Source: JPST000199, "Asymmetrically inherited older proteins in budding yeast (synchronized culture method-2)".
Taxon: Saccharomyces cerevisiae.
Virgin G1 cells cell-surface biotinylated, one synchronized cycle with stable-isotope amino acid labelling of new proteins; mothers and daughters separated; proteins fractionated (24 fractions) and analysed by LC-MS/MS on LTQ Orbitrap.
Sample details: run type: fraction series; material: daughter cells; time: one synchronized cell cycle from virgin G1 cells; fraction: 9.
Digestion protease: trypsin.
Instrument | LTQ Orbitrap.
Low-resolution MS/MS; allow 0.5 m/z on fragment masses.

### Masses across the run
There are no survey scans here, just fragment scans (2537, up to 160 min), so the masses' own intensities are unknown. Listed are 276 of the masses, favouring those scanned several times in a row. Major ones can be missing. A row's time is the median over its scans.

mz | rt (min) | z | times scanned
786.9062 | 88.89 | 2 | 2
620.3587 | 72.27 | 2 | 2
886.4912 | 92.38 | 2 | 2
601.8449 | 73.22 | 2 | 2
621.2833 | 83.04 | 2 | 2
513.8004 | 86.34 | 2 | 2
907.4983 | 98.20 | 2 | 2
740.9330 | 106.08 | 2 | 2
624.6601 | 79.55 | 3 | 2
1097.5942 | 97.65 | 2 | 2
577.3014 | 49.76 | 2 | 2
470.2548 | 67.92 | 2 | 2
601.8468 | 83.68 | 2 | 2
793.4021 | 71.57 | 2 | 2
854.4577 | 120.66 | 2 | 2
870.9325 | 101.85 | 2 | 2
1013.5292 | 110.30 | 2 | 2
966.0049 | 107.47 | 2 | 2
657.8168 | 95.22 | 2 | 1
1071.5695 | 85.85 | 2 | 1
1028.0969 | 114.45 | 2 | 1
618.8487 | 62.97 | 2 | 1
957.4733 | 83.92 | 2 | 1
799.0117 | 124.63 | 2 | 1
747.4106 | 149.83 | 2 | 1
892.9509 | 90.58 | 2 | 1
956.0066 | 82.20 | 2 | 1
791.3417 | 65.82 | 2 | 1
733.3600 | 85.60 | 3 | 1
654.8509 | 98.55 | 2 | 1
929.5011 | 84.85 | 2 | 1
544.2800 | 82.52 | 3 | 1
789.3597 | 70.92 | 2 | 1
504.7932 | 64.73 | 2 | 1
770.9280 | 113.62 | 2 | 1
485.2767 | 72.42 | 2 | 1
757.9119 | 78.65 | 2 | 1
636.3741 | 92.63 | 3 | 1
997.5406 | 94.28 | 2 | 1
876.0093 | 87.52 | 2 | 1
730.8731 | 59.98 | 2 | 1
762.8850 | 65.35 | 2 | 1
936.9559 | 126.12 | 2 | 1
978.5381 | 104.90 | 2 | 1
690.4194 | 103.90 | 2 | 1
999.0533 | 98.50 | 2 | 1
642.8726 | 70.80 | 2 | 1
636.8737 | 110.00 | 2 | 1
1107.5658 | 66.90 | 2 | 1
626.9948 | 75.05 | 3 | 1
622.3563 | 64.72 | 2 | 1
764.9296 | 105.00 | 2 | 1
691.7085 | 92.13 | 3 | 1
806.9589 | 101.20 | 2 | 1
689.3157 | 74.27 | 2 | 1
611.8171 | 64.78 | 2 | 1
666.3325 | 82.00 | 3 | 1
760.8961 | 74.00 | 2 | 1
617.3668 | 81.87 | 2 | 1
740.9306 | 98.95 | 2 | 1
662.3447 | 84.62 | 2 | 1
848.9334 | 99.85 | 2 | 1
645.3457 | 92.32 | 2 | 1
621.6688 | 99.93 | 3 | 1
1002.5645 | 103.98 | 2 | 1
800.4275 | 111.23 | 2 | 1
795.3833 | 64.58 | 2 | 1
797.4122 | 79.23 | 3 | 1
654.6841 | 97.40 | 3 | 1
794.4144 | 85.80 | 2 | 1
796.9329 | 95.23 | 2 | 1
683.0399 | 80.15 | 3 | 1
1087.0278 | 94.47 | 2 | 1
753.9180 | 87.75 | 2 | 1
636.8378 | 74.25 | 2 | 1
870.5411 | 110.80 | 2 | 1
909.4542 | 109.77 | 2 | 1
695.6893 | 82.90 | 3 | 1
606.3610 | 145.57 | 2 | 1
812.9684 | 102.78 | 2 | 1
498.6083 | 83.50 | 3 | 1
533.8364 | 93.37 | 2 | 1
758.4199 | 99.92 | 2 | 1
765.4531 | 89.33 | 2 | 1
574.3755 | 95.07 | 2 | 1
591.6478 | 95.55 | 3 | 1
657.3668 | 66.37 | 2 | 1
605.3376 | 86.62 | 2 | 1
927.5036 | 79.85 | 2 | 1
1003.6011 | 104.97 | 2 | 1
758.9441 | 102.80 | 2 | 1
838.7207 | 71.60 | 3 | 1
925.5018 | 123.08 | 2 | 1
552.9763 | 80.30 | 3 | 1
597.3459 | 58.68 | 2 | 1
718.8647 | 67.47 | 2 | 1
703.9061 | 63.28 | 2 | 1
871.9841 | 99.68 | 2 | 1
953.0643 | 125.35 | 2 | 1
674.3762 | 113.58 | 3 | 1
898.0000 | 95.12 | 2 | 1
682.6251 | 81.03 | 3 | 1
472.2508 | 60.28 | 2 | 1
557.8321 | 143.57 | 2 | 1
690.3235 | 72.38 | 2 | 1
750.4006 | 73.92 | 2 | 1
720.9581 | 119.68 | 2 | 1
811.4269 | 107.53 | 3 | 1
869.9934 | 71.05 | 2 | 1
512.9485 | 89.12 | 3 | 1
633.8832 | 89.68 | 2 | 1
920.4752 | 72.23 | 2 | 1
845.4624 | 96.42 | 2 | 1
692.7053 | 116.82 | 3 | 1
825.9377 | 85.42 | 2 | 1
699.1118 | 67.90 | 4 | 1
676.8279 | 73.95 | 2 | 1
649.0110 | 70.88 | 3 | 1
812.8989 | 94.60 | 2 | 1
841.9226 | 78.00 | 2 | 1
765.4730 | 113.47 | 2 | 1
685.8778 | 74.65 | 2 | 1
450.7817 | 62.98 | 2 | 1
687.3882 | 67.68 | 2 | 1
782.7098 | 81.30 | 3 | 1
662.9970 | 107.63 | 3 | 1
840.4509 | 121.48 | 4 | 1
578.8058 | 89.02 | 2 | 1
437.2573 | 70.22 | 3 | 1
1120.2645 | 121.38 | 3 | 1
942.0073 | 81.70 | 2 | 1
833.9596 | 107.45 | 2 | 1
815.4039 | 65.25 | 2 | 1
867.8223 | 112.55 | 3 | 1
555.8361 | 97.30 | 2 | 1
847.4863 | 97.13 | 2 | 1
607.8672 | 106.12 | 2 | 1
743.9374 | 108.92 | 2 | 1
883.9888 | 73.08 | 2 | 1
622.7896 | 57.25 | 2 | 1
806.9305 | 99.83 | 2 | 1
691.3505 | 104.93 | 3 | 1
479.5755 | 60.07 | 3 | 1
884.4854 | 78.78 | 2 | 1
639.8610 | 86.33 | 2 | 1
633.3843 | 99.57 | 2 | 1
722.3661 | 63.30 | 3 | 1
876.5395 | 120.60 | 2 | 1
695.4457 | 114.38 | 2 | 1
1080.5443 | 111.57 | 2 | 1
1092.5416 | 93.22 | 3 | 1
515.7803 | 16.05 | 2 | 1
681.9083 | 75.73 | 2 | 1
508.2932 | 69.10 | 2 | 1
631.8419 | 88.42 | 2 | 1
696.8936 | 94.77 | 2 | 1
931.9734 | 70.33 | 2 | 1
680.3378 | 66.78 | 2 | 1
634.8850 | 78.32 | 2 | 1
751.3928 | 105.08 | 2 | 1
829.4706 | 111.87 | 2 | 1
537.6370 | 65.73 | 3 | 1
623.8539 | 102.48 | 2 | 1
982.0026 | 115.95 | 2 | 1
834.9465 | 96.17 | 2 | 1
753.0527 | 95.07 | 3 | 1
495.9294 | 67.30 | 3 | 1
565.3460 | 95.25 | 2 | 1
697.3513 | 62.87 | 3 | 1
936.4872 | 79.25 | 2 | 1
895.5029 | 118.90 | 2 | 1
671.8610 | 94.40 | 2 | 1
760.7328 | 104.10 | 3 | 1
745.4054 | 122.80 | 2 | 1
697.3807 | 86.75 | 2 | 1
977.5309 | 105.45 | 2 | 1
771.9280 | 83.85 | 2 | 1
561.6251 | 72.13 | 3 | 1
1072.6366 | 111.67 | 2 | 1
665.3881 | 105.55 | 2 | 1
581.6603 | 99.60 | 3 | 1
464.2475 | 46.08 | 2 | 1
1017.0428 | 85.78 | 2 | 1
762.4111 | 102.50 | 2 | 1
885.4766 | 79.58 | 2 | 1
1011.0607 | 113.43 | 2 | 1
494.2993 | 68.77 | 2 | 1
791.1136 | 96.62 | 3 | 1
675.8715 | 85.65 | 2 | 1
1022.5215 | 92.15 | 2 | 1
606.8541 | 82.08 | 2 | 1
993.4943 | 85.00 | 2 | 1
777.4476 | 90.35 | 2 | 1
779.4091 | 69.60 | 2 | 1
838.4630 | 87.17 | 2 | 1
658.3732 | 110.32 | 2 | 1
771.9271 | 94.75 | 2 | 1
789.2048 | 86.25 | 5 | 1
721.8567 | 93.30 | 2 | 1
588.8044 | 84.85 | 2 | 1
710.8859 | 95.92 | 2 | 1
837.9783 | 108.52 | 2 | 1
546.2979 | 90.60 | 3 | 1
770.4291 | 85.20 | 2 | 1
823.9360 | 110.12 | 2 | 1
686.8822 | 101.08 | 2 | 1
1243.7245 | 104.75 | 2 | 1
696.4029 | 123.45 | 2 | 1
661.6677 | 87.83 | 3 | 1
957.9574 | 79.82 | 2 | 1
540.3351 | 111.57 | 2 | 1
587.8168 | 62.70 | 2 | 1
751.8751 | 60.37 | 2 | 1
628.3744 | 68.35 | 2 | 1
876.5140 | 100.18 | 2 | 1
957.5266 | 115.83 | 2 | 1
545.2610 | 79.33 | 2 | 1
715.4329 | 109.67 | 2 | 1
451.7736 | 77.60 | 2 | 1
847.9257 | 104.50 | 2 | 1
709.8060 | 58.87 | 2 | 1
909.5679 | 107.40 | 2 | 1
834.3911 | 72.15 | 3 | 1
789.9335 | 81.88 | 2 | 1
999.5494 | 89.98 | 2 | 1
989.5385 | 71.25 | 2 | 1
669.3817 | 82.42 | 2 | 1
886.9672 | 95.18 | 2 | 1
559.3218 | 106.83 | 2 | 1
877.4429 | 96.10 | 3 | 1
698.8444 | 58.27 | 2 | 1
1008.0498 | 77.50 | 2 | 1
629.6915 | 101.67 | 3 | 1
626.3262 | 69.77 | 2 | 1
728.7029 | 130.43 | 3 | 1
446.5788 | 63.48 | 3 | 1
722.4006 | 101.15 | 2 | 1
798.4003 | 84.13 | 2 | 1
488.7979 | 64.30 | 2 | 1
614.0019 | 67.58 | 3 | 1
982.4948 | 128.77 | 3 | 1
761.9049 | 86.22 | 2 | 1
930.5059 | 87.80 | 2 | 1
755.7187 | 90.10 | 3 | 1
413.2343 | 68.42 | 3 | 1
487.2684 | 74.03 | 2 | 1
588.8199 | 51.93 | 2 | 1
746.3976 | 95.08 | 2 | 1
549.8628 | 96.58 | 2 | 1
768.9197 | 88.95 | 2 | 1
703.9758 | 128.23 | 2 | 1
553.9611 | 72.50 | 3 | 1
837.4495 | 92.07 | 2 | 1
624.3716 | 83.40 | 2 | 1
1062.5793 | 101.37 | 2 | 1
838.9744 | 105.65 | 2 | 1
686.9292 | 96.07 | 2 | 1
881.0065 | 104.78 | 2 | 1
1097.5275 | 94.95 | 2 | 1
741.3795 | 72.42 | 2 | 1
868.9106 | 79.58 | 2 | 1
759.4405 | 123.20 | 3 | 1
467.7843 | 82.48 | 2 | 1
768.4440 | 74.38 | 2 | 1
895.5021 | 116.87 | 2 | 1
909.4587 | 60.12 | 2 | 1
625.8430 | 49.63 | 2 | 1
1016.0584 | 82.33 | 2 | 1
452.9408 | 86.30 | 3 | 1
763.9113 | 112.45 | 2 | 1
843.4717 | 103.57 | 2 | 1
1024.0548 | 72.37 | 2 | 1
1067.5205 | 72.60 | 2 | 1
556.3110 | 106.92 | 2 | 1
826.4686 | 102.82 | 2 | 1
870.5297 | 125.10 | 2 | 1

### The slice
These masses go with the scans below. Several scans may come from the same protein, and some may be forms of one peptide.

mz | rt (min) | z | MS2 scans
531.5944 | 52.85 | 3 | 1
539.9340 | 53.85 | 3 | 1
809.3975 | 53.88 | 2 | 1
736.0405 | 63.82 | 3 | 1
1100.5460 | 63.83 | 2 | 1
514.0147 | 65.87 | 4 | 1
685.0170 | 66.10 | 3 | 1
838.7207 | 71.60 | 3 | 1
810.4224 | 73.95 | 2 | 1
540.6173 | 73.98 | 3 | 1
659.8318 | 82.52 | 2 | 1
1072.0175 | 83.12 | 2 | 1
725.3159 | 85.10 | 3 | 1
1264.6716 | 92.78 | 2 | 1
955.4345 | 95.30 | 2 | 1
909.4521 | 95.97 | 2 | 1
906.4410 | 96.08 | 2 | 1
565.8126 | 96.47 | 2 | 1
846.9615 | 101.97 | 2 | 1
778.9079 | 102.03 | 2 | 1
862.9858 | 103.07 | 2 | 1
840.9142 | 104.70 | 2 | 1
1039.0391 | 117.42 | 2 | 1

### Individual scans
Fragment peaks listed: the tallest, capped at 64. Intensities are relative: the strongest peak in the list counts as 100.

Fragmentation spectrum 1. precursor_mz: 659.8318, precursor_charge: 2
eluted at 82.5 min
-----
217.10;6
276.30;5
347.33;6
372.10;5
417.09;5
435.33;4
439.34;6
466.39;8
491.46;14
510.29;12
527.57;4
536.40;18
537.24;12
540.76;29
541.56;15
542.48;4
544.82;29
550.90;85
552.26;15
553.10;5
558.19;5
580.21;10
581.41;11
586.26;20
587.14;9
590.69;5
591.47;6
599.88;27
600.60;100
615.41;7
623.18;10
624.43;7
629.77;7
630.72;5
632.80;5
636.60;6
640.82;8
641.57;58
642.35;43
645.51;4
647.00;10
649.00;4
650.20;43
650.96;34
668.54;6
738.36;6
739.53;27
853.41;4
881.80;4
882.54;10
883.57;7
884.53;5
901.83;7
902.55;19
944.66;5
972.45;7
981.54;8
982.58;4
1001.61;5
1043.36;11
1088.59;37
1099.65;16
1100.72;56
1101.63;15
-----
Assignment: VMWYASDLATR(+6.02) - 99%
From: Glutathione reductase (GLR1, P41921)
Explained peaks:
ion	m/z
y4	466.39
y5	581.41
y6	668.54
y7	739.53
y8	902.55
y9	1088.59
y9(2+)	544.82
b4	580.21
b6	738.36
b7	853.41
a4	552.26

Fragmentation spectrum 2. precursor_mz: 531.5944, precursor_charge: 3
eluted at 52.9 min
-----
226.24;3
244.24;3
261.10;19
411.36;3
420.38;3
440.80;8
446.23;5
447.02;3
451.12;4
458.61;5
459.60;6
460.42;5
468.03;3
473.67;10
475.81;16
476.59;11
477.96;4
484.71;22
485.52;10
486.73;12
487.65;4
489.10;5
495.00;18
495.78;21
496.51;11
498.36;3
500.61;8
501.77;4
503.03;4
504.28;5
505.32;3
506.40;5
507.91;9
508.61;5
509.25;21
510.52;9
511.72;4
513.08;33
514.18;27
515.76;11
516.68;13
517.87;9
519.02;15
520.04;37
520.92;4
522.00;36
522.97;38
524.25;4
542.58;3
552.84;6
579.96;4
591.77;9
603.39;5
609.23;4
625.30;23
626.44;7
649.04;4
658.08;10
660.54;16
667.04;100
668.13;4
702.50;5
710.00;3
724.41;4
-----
Assignment: SSVHVDEHVNIDNK - 99%
From: GTPase-activating protein GYP2 (MDR1, P53258)
Explained peaks:
ion	m/z
y2	261.10
y5	603.39
y6	702.50
y8(2+)	484.71
y10(2+)	591.77
y11(2+)	660.54
b6	625.30
b9(2+)	495.78
b12(2+)	667.04
b9-H2O(2+)	486.73
b6 13C	626.44

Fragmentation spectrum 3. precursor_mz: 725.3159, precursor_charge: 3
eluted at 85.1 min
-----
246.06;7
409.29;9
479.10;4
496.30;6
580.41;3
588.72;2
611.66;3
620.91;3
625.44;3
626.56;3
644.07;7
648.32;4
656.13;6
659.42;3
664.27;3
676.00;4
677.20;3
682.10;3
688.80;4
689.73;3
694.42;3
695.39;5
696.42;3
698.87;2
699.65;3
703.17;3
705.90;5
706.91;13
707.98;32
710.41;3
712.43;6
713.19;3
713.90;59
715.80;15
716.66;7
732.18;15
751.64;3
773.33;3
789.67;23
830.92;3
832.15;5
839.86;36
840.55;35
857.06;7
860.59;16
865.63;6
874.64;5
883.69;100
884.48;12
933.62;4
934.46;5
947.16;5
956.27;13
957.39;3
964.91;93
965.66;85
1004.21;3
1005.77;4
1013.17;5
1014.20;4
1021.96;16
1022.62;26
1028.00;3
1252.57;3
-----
Assignment: MNYSTDPIGYVC(+57.02)DTSWHK - 99%
From: dTTP/UTP pyrophosphatase (YOR111W, Q99210)
Explained peaks:
ion	m/z
y6	773.33
y7	933.62
y10	1252.57
y12(2+)	732.18
y13(2+)	789.67
y14(2+)	839.86
y15(2+)	883.69
y16(2+)	964.91
y17(2+)	1021.96
b2	246.06
b3	409.29
b4	496.30
b6	712.43
y16-H2O(2+)	956.27
b6-H2O	694.42
b6-NH3	695.39
b6-NH3 13C	696.42

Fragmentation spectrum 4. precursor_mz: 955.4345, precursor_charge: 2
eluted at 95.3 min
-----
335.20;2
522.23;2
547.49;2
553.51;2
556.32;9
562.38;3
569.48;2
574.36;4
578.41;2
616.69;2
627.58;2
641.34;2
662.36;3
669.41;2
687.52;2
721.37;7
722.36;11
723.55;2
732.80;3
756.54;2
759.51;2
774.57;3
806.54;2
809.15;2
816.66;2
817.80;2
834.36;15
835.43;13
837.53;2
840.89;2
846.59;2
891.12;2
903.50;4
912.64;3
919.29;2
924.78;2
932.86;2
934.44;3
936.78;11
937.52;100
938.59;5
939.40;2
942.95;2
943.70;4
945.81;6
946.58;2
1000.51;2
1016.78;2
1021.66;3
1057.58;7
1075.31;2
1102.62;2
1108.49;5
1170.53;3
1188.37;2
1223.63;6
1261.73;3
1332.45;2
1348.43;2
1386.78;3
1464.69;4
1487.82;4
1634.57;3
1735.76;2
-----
Assignment: FQFTYDSSVIC(+57.02)NIC(+57.02)R - 99%
From: SED5-binding protein 3 (SFB3, P38810)
Explained peaks:
ion	m/z
y2	335.20
y4	562.38
y5	722.36
y7	934.44
y8	1021.66
y9	1108.49
y10	1223.63
y11	1386.78
y12	1487.82
b5	687.52
b14	1735.76
b9-H2O	1057.58
b10-H2O	1170.53
a6	774.57
y5 13C	723.55

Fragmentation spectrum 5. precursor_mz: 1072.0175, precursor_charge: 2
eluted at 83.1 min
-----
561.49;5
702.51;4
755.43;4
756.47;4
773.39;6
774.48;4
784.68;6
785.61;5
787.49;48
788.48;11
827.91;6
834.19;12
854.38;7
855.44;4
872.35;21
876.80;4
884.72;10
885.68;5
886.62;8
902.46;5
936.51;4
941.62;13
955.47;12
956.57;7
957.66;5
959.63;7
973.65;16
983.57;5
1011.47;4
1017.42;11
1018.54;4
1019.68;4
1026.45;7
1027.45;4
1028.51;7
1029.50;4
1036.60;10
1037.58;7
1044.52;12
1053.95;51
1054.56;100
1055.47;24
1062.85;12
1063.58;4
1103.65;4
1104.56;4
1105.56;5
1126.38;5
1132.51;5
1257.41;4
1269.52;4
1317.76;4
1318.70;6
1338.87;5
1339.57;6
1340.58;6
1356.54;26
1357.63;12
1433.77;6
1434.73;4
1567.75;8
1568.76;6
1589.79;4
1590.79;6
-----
Assignment: NFINSPNSHDMVPEIVSSR - 99%
From: Bud site selection protein 7 (BUD7, Q08754)
Explained peaks:
ion	m/z
y5	561.49
y8	886.62
y9	1017.42
y10	1132.51
y11	1269.52
y14	1567.75
y15(2+)	827.91
y16(2+)	884.72
b9	1011.47
b10	1126.38
b11	1257.41
y7 or b7	787.49
y17(2+) or b17(2+)	941.62
b12 or y12	1356.54
precursor-H2O(2+)	1062.85
y9 13C	1018.54
y14 13C	1568.76

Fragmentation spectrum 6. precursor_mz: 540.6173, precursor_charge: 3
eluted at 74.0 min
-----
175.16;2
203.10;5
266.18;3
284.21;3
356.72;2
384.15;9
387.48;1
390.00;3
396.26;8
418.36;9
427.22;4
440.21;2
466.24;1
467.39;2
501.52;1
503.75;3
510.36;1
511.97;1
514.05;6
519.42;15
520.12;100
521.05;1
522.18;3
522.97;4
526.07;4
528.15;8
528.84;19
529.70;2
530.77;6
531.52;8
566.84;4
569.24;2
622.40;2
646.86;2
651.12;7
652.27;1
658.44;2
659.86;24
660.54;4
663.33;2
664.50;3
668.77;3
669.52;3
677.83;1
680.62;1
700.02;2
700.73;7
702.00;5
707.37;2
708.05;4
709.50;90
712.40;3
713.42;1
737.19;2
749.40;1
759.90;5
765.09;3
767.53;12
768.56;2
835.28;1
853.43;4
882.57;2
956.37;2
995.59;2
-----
Assignment: TTVWHIDPTSSELK(+6.02) - 99%
From: Anthranilate phosphoribosyltransferase (TRP4, P07285)
Explained peaks:
ion	m/z
y2	266.18
y5	569.24
y7	767.53
y7(2+)	384.15
y8	882.57
y10(2+)	566.84
y11(2+)	659.86
y12(2+)	709.50
y13(2+)	759.90
b2	203.10
b7	853.43
b7(2+)	427.22
b3-H2O	284.21
b7-H2O(2+)	418.36
y7 13C	768.56

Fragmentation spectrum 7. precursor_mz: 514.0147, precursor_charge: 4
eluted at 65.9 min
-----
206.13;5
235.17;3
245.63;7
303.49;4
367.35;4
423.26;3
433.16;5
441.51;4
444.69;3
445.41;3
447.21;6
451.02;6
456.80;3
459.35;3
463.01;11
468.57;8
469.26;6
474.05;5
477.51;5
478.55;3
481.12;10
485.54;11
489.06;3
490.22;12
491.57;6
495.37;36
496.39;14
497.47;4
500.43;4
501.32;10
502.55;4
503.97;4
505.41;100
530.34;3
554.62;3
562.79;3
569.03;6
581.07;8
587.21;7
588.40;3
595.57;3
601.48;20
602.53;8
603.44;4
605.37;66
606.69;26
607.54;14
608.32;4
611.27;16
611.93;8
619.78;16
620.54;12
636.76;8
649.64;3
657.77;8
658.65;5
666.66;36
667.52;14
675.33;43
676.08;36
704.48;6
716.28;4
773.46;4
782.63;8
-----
Assignment: DLDK(+6.02)YDHTINQVDSLHK(+6.02) - 99%
From: Protein SSO1 (SSO1, P32867)
Explained peaks:
ion	m/z
y4	490.22
y5	605.37
y6	704.48
y9(2+)	530.34
b10(2+)	611.27
b11(2+)	675.33

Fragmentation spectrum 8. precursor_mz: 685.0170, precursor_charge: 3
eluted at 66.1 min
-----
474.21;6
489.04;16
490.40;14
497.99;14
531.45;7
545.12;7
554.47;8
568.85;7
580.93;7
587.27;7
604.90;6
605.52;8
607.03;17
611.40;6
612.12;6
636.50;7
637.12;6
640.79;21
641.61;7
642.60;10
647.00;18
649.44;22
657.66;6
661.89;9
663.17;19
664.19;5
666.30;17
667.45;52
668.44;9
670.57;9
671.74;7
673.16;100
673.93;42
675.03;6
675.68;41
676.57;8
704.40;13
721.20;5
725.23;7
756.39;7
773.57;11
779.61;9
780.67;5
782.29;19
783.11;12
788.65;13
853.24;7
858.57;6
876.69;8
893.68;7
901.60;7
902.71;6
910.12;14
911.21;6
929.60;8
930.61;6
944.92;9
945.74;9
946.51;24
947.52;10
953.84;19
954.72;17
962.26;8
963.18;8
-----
Same neutral mass as scan 7, in a different charge state and at about the same time. Shared peaks include scan 7's b10(2+), b11(2+), y4 and y6.
Assignment: DLDK(+6.02)YDHTINQVDSLHK(+6.02) - 99%
From: Protein SSO1 (SSO1, P32867)
Explained peaks:
ion	m/z
y4	490.40
y6	704.40
y8	946.51
y10(2+)	580.93
y11(2+)	649.44
y13(2+)	788.65
y16(3+)	647.00
b6	756.39
b8(2+)	497.99
b9(2+)	554.47
b10(2+)	611.40
b11(2+)	675.68
b13(2+)	782.29
b13-H2O(2+)	773.57
y8 13C	947.52

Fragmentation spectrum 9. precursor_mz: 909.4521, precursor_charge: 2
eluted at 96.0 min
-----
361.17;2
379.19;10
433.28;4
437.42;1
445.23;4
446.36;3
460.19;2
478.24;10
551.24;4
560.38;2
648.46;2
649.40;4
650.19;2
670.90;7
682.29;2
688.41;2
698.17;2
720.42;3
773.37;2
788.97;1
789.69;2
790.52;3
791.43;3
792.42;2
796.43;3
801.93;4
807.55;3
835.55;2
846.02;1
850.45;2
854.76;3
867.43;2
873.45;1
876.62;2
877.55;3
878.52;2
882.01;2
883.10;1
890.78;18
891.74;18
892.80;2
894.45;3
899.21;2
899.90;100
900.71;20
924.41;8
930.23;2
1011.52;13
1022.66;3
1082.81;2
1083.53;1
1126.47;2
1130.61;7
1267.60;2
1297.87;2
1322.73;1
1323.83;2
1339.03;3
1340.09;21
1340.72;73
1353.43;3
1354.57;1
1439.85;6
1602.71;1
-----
Assignment: NTYVPILSGANMNFDR(+6.02) - 99%
From: Threonine dehydratase, mitochondrial (ILV1, P00927)
Explained peaks:
ion	m/z
y7	873.45
y12	1340.72
y12(2+)	670.90
y13	1439.85
y13(2+)	720.42
y14(2+)	801.93
b3	379.19
b4	478.24

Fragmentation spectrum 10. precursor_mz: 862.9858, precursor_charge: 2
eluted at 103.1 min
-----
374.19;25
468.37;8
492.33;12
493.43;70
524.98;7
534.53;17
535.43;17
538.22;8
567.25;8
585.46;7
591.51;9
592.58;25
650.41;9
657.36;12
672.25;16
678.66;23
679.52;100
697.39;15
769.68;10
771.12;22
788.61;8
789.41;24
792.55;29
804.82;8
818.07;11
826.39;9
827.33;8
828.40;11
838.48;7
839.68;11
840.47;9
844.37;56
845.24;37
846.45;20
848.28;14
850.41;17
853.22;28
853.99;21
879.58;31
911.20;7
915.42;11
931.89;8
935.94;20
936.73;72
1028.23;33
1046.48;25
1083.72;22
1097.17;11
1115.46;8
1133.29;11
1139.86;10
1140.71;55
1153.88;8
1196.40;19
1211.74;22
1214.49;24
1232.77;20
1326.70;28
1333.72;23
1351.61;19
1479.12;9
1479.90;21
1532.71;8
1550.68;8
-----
Assignment: VSIVDAGFGSISVLQAR(+6.02) - 99%
From: Pro-apoptotic serine protease NMA111 (NMA111, P53920)
Explained peaks:
ion	m/z
y4	493.43
y5	592.58
y6	679.52
y7	792.55
y8	879.58
y9	936.73
y10	1083.72
y11	1140.71
y12	1211.74
y13	1326.70
b6	585.46
b8	789.41
b11	1046.48
b13	1232.77
b9-H2O	828.40
b10-H2O	915.42

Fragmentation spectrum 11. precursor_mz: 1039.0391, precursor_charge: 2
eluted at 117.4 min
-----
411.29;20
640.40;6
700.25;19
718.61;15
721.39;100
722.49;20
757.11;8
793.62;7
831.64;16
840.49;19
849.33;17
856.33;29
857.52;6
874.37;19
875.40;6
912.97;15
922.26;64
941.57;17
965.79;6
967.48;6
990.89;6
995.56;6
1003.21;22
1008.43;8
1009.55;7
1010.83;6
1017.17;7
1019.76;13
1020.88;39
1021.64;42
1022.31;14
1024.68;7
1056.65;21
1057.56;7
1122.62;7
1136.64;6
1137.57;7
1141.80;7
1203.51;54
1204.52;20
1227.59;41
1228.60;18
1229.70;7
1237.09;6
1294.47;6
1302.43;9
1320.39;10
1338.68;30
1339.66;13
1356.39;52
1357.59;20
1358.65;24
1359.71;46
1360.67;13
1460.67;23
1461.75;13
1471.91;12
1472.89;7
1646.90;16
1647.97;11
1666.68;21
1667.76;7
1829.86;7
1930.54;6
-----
Assignment: FSPVWTGVFDTLPNVYTK(+6.02) - 98%
From: U3 small nucleolar RNA-associated protein 20 (UTP20, P35194)
Explained peaks:
ion	m/z
y7	840.49
y8	941.57
y9	1056.65
y10	1203.51
y11	1302.43
y12	1359.71
y13	1460.67
y14	1646.90
y16(2+)	922.26
y17(2+)	965.79
b6	718.61
b8	874.37
b9	1021.64
b10	1136.64
y16-H2O(2+)	912.97
b6-H2O	700.25
b8-H2O	856.33
b8-H2O 13C	857.52
b8 13C	875.40
y9 13C	1057.56
y10 13C	1204.52
y12 13C	1360.67
y13 13C	1461.75
y14 13C	1647.97

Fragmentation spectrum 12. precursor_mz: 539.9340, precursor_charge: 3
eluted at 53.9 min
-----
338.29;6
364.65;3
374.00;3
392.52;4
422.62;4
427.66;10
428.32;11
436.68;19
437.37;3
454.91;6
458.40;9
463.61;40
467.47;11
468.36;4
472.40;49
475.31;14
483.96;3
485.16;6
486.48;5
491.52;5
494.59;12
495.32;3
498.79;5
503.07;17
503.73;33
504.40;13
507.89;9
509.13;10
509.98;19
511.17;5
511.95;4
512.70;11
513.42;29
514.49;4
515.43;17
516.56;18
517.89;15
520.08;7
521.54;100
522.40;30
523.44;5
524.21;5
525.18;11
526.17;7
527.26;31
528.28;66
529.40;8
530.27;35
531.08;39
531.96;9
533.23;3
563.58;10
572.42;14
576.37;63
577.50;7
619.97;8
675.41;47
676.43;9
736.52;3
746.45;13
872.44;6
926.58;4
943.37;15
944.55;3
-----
Assignment: QEHEYNAAVTIQSK - 90%
From: Myosin-2 (MYO2, P19524)
Explained peaks:
ion	m/z
y4	475.31
y5	576.37
y6	675.41
y6(2+)	338.29
y7	746.45
b4	524.21
b7	872.44
b7(2+)	436.68
b8	943.37
b8(2+)	472.40
b9(2+)	521.54
b10(2+)	572.42
b7-H2O(2+)	427.66
b9-H2O(2+)	512.70
y5 13C	577.50
y6 13C	676.43
b8 13C	944.55

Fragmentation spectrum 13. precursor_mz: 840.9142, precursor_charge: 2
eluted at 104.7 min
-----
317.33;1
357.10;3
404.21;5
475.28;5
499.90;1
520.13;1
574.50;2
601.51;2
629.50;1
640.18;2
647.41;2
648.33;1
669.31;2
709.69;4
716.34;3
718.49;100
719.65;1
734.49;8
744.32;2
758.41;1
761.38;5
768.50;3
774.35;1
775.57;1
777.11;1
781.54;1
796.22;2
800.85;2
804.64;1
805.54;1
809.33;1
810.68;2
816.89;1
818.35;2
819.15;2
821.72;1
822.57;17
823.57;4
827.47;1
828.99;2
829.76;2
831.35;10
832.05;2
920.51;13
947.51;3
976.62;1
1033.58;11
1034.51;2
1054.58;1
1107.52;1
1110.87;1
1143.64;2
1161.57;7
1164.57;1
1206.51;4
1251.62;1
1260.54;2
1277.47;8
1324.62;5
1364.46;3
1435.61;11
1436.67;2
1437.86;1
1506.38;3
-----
Assignment: NELYQLWC(+57.02)VASAAR - 99%
From: Uncharacterized protein YBR230W-A (YBR230W-A, Q3E762)
Explained peaks:
ion	m/z
y4	404.21
y5	475.28
y6	574.50
y7	734.49
y8	920.51
y9	1033.58
y10	1161.57
y11	1324.62
b3	357.10
b6	761.38
b7	947.51
b9	1206.51
b10	1277.47
b11	1364.46
b12	1435.61
y7-H2O	716.34
precursor-H2O(2+)	832.05
y9 13C	1034.51
b12 13C	1436.67

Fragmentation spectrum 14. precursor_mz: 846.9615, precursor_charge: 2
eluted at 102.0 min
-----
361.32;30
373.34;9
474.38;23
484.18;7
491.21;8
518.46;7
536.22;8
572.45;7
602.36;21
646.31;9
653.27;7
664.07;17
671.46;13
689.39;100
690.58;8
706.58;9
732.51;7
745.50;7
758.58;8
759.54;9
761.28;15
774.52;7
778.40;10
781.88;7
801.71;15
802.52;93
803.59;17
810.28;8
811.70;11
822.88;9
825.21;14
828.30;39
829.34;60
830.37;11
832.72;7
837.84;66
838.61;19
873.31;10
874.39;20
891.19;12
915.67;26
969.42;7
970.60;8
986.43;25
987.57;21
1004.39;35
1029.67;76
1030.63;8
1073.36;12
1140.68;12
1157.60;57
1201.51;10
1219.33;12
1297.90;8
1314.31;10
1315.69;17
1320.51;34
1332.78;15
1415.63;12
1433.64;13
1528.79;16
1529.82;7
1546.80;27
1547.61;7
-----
Assignment: LGSDYQNLLSQITIK - 99%
From: NAD-specific glutamate dehydrogenase (GDH2, P33327)
Explained peaks:
ion	m/z
y3	361.32
y4	474.38
y5	602.36
y6	689.39
y7	802.52
y8	915.67
y9	1029.67
y10	1157.60
y11	1320.51
b4	373.34
b5	536.22
b6	664.07
b7	778.40
b8	891.19
b9	1004.39
b12	1332.78
b13	1433.64
b14	1546.80
y6-H2O	671.46
y10-NH3	1140.68
b5-H2O	518.46
b6-H2O	646.31
b7-NH3	761.28
b8-H2O	873.31
b8-NH3	874.39
b9-H2O	986.43
b11-H2O	1201.51
b12-NH3	1315.69
b13-H2O	1415.63
b14-H2O	1528.79
precursor-H2O(2+)	837.84
y6 13C	690.58
y7 13C	803.59
y9 13C	1030.63
b14 13C	1547.61

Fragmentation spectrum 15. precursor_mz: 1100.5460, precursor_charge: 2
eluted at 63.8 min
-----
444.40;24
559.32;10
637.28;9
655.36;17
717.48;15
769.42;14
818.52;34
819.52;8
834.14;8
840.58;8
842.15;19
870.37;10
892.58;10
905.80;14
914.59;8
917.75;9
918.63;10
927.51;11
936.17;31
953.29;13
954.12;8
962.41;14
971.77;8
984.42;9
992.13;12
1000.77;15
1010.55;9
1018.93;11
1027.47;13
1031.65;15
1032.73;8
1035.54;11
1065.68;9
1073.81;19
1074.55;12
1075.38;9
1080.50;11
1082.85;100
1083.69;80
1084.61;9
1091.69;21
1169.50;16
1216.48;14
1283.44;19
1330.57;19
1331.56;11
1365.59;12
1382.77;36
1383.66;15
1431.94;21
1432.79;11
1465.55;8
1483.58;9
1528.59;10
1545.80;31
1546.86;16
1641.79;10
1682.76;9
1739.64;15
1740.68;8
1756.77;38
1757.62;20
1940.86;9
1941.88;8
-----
Assignment: ISESTHNTNNANVTSADALIK - 99%
From: Eukaryotic peptide chain release factor GTP-binding subunit (SUP35, P05453)
Explained peaks:
ion	m/z
y4	444.40
y5	559.32
y7	717.48
y8	818.52
y10	1031.65
y14	1431.94
y15	1545.80
y16	1682.76
y16(2+)	842.15
y17(2+)	892.58
y18(2+)	936.17
y19(2+)	1000.77
b6	655.36
b7	769.42
b8	870.37
b9	984.42
b11	1169.50
b13	1382.77
b16	1641.79
b17	1756.77
b18(2+)	914.59
b19	1940.86
b6-H2O	637.28
b10-H2O	1080.50
b13-NH3	1365.59
precursor-H2O(2+)	1091.69
y8 13C	819.52
y10 13C	1032.73
b13 13C	1383.66
y14 13C	1432.79
y15 13C	1546.86
b17 13C	1757.62
b19 13C	1941.88

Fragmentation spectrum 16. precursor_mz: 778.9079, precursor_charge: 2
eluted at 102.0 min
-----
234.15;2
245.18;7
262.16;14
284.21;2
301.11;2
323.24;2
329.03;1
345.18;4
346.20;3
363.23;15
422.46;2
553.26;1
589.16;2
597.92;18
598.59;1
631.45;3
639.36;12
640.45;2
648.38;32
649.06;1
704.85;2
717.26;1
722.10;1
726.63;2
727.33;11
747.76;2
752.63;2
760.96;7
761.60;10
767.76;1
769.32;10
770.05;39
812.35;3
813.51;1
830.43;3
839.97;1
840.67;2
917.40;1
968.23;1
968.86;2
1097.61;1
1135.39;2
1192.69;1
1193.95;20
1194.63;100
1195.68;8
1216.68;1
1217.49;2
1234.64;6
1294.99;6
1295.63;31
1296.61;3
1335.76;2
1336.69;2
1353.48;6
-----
Assignment: not identified

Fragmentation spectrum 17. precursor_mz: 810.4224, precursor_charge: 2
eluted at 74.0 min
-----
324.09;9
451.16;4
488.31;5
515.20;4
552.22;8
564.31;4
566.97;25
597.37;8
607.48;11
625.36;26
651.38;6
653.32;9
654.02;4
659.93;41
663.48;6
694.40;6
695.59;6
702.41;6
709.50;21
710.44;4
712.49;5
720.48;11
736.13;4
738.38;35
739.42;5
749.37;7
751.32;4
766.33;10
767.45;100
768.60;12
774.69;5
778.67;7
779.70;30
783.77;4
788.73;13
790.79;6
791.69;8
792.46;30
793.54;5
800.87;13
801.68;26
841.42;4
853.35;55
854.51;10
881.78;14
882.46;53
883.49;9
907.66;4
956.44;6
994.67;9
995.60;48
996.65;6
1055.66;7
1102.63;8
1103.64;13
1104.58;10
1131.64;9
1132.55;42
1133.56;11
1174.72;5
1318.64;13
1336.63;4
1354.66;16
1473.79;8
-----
The same neutral mass as scan 6, in a different charge state and at about the same time. Shared peaks include that scan's b7, y7, y8, y10(2+), y11(2+) and y12(2+).
Assignment: TTVWHIDPTSSELK(+6.02) - 99%
From: Anthranilate phosphoribosyltransferase (TRP4, P07285)
Explained peaks:
ion	m/z
y7	767.45
y8	882.46
y9	995.60
y10	1132.55
y10(2+)	566.97
y11	1318.64
y11(2+)	659.93
y12(2+)	709.50
b4	488.31
b5	625.36
b6	738.38
b7	853.35
b12	1354.66
y5-NH3	552.22
y6-NH3	653.32
y7-H2O	749.37
b6-H2O	720.48
b12-H2O	1336.63
a5	597.37
precursor-H2O(2+)	801.68
b6 13C	739.42
y7 13C	768.60
b7 13C	854.51
y8 13C	883.49
y9 13C	996.65
y10 13C	1133.56

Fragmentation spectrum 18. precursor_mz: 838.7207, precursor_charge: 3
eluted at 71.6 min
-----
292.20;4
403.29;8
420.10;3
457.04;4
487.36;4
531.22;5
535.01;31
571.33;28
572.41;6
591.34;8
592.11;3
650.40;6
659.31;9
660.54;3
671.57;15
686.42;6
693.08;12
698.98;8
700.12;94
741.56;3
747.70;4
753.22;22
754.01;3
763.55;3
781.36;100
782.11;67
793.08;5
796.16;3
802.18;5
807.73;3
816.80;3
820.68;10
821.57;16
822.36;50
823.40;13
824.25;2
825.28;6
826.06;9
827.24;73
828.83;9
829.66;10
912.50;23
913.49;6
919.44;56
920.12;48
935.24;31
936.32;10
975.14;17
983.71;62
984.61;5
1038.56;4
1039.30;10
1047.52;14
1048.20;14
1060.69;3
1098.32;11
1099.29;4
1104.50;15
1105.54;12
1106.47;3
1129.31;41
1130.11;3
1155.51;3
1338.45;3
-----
Assignment: EQYQQYIYGC(+57.02)IRPEDGHTTR - 99%
From: DNA-directed RNA polymerase I subunit RPA190 (RPA190, P10964)
Explained peaks:
ion	m/z
y5	571.33
y6	686.42
y8	912.50
y9(2+)	535.01
y10(2+)	591.34
y11(2+)	671.57
y12(2+)	700.12
y13(2+)	781.36
y15(2+)	919.44
y16(2+)	983.71
y17(2+)	1047.52
y18(2+)	1129.31
y18(3+)	753.22
b12(2+)	802.18
y14-H2O(2+)	828.83
y17-H2O(2+)	1038.56
b3-H2O	403.29
b4-H2O	531.22
b5-H2O	659.31
b6-H2O	822.36
b9-H2O	1155.51
y5 13C	572.41
b6-H2O 13C	823.40
y8 13C	913.49

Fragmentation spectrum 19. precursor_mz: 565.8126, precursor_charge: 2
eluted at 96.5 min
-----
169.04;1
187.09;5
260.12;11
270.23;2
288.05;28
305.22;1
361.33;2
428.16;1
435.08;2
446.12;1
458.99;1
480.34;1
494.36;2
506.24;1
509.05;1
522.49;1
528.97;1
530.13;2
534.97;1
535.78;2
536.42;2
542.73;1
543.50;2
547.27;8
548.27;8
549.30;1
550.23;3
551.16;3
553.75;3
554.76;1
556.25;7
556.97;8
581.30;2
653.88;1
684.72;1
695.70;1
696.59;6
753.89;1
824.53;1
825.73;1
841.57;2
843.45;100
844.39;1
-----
Assignment: TWFDTLTIK(+6.02) - 95%
From: Glycine dehydrogenase (decarboxylating), mitochondrial (GCV2, P49095)
Explained peaks:
ion	m/z
y5	581.30
y7	843.45
b2	288.05
b3	435.08
b4	550.23
a2	260.12
precursor-H2O(2+)	556.97
y7 13C	844.39

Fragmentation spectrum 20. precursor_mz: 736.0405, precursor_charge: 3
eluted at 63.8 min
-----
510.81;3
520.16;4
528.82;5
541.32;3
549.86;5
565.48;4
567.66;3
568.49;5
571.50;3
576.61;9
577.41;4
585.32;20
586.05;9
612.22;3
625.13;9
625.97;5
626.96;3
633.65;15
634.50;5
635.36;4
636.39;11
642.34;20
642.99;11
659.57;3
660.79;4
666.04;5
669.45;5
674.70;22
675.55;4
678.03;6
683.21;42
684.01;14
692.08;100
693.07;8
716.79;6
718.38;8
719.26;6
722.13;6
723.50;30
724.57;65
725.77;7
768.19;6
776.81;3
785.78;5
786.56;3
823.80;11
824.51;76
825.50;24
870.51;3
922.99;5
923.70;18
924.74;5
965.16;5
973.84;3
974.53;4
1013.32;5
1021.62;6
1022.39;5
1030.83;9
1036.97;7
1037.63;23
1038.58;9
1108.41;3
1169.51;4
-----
Relative to scan 15, the neutral mass is about 6.02 Da heavier. Recurring here: scan 15's b8 and b11. Moved by the same mass: scan 15's y5 to 565.48, y7 to 723.50, y8 to 824.51, y10 to 1037.63.
Assignment: ISESTHNTNNANVTSADALIK(+6.02) - 99%
From: Eukaryotic peptide chain release factor GTP-binding subunit (SUP35, P05453)
Explained peaks:
ion	m/z
y5	565.48
y6	636.39
y7	723.50
y8	824.51
y9	923.70
y10	1037.63
b8	870.51
b10(2+)	549.86
b11	1169.51
b11(2+)	585.32
b12(2+)	642.34
b13(2+)	692.08
y8 13C	825.50
y9 13C	924.74
y10 13C	1038.58

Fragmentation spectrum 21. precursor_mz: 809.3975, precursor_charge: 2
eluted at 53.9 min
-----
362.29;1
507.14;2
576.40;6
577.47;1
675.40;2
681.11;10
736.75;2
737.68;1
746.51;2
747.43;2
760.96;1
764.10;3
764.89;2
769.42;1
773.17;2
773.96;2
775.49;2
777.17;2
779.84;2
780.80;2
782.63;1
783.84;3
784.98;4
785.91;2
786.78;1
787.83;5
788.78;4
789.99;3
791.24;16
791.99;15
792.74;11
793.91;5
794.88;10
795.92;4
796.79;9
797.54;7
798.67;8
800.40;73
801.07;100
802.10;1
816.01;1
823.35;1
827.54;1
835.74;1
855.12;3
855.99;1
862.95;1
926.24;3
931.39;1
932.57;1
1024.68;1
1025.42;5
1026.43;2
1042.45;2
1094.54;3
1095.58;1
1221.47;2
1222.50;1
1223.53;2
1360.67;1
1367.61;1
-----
Same neutral mass as scan 12, at another charge and at about the same time. Recurring here: that scan's y5, y6 and y7.
Assignment: QEHEYNAAVTIQSK - 99%
From: Myosin-2 (MYO2, P19524)
Explained peaks:
ion	m/z
y5	576.40
y6	675.40
y7	746.51
y10	1094.54
y12(2+)	681.11
b4-NH3	507.14
b8-NH3	926.24
b9-NH3	1025.42
a6	773.17
precursor-H2O(2+)	800.40
y5 13C	577.47
b9-NH3 13C	1026.43
y10 13C	1095.58

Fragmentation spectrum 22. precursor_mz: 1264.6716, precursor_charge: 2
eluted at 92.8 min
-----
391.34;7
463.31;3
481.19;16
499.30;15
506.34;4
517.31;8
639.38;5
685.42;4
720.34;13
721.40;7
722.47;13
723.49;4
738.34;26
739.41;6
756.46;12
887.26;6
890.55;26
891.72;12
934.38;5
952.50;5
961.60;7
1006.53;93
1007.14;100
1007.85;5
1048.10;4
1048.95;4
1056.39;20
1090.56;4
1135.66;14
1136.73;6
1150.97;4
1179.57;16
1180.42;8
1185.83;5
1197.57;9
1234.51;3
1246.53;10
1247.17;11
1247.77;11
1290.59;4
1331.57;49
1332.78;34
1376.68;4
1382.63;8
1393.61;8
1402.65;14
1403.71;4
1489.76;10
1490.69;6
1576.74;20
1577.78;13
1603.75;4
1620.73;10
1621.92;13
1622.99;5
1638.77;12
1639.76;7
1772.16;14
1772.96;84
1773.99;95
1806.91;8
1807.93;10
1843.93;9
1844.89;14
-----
Assignment: TGGTTVPAAPVSSAPVSSAPAPLDPFK(+6.02) - 99%
From: Actin cytoskeleton-regulatory complex protein SLA1 (SLA1, P32790)
Explained peaks:
ion	m/z
y6	722.47
y8	890.55
y9	961.60
y11	1135.66
y12	1234.51
y13	1331.57
y14	1402.65
y15	1489.76
y16	1576.74
y18	1772.96
y18(2+)	887.26
y19	1843.93
y21(2+)	1006.53
y22(2+)	1056.39
y25(2+)	1185.83
b6	517.31
b8	685.42
b9	756.46
b11	952.50
b14	1197.57
b16	1393.61
b19	1638.77
b21	1806.91
b6-H2O	499.30
b9-H2O	738.34
b11-H2O	934.38
b14-H2O	1179.57
b16-NH3	1376.68
b19-H2O	1620.73
y6 13C	723.49
b9-H2O 13C	739.41
y8 13C	891.72
y11 13C	1136.73
b14-H2O 13C	1180.42
y14 13C	1403.71
y15 13C	1490.69
y16 13C	1577.78
b19 13C	1639.76
y18 13C	1773.99
b21 13C	1807.93

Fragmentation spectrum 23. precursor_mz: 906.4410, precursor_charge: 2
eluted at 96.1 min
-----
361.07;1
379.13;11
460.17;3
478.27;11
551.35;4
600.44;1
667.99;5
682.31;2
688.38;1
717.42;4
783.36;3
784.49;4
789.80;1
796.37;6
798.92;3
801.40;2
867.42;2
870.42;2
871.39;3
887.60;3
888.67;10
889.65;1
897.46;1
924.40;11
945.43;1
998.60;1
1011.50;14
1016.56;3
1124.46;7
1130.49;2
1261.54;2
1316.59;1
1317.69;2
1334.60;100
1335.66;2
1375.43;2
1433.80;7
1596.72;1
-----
Against scan 9, the neutral mass is about 6.02 Da lighter. Recurring here: scan 9's b3 and b4. Shifted by that mass, divided by the ion's charge: scan 9's y7 to 867.42, y12 to 1334.60, y12(2+) to 667.99, y13 to 1433.80, y13(2+) to 717.42.
Assignment: NTYVPILSGANMNFDR - 99%
From: Threonine dehydratase, mitochondrial (ILV1, P00927)
Explained peaks:
ion	m/z
y4	551.35
y5	682.31
y6	796.37
y7	867.42
y8	924.40
y9	1011.50
y10	1124.46
y12	1334.60
y12(2+)	667.99
y13	1433.80
y13(2+)	717.42
y14(2+)	798.92
b3	379.13
b4	478.27
b6	688.38
b7	801.40
b8	888.67
b9	945.43
b10	1016.56
b4-H2O	460.17
b7-H2O	783.36
b7-NH3	784.49
b8-H2O	870.42
b8-NH3	871.39
b8 13C	889.65
y12 13C	1335.66

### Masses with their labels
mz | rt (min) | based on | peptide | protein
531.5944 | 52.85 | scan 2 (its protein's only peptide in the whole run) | SSVHVDEHVNIDNK | MDR1 (rests on one peptide)
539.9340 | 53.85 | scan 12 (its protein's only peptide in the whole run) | QEHEYNAAVTIQSK | MYO2 (rests on one peptide)
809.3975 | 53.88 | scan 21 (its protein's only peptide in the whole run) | QEHEYNAAVTIQSK | MYO2 (rests on one peptide)
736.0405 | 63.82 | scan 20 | ISESTHNTNNANVTSADALIK(+6.02) | SUP35
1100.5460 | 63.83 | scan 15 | ISESTHNTNNANVTSADALIK | SUP35
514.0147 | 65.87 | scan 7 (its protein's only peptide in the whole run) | DLDK(+6.02)YDHTINQVDSLHK(+6.02) | SSO1 (rests on one peptide)
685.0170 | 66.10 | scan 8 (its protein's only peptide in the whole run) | DLDK(+6.02)YDHTINQVDSLHK(+6.02) | SSO1 (rests on one peptide)
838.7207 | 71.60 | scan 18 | EQYQQYIYGC(+57.02)IRPEDGHTTR | RPA190
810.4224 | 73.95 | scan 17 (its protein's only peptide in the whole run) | TTVWHIDPTSSELK(+6.02) | TRP4 (rests on one peptide)
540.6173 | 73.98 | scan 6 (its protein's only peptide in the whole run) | TTVWHIDPTSSELK(+6.02) | TRP4 (rests on one peptide)
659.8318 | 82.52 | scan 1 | VMWYASDLATR(+6.02) | GLR1
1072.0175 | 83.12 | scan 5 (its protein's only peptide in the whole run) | NFINSPNSHDMVPEIVSSR | BUD7 (rests on one peptide)
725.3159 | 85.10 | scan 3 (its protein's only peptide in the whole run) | MNYSTDPIGYVC(+57.02)DTSWHK | YOR111W (rests on one peptide)
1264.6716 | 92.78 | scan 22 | TGGTTVPAAPVSSAPVSSAPAPLDPFK(+6.02) | SLA1
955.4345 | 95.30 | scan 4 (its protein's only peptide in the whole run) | FQFTYDSSVIC(+57.02)NIC(+57.02)R | SFB3 (rests on one peptide)
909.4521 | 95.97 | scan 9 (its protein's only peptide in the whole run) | NTYVPILSGANMNFDR(+6.02) | ILV1 (rests on one peptide)
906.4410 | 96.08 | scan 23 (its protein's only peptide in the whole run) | NTYVPILSGANMNFDR | ILV1 (rests on one peptide)
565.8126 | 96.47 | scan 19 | TWFDTLTIK(+6.02) | GCV2
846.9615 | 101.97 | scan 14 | LGSDYQNLLSQITIK | GDH2
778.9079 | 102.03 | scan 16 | unknown | -
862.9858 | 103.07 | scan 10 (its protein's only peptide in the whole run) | VSIVDAGFGSISVLQAR(+6.02) | NMA111 (rests on one peptide)
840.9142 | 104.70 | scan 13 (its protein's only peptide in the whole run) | NELYQLWC(+57.02)VASAAR | YBR230W-A (rests on one peptide)
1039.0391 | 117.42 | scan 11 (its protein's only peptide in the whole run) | FSPVWTGVFDTLPNVYTK(+6.02) | UTP20 (rests on one peptide)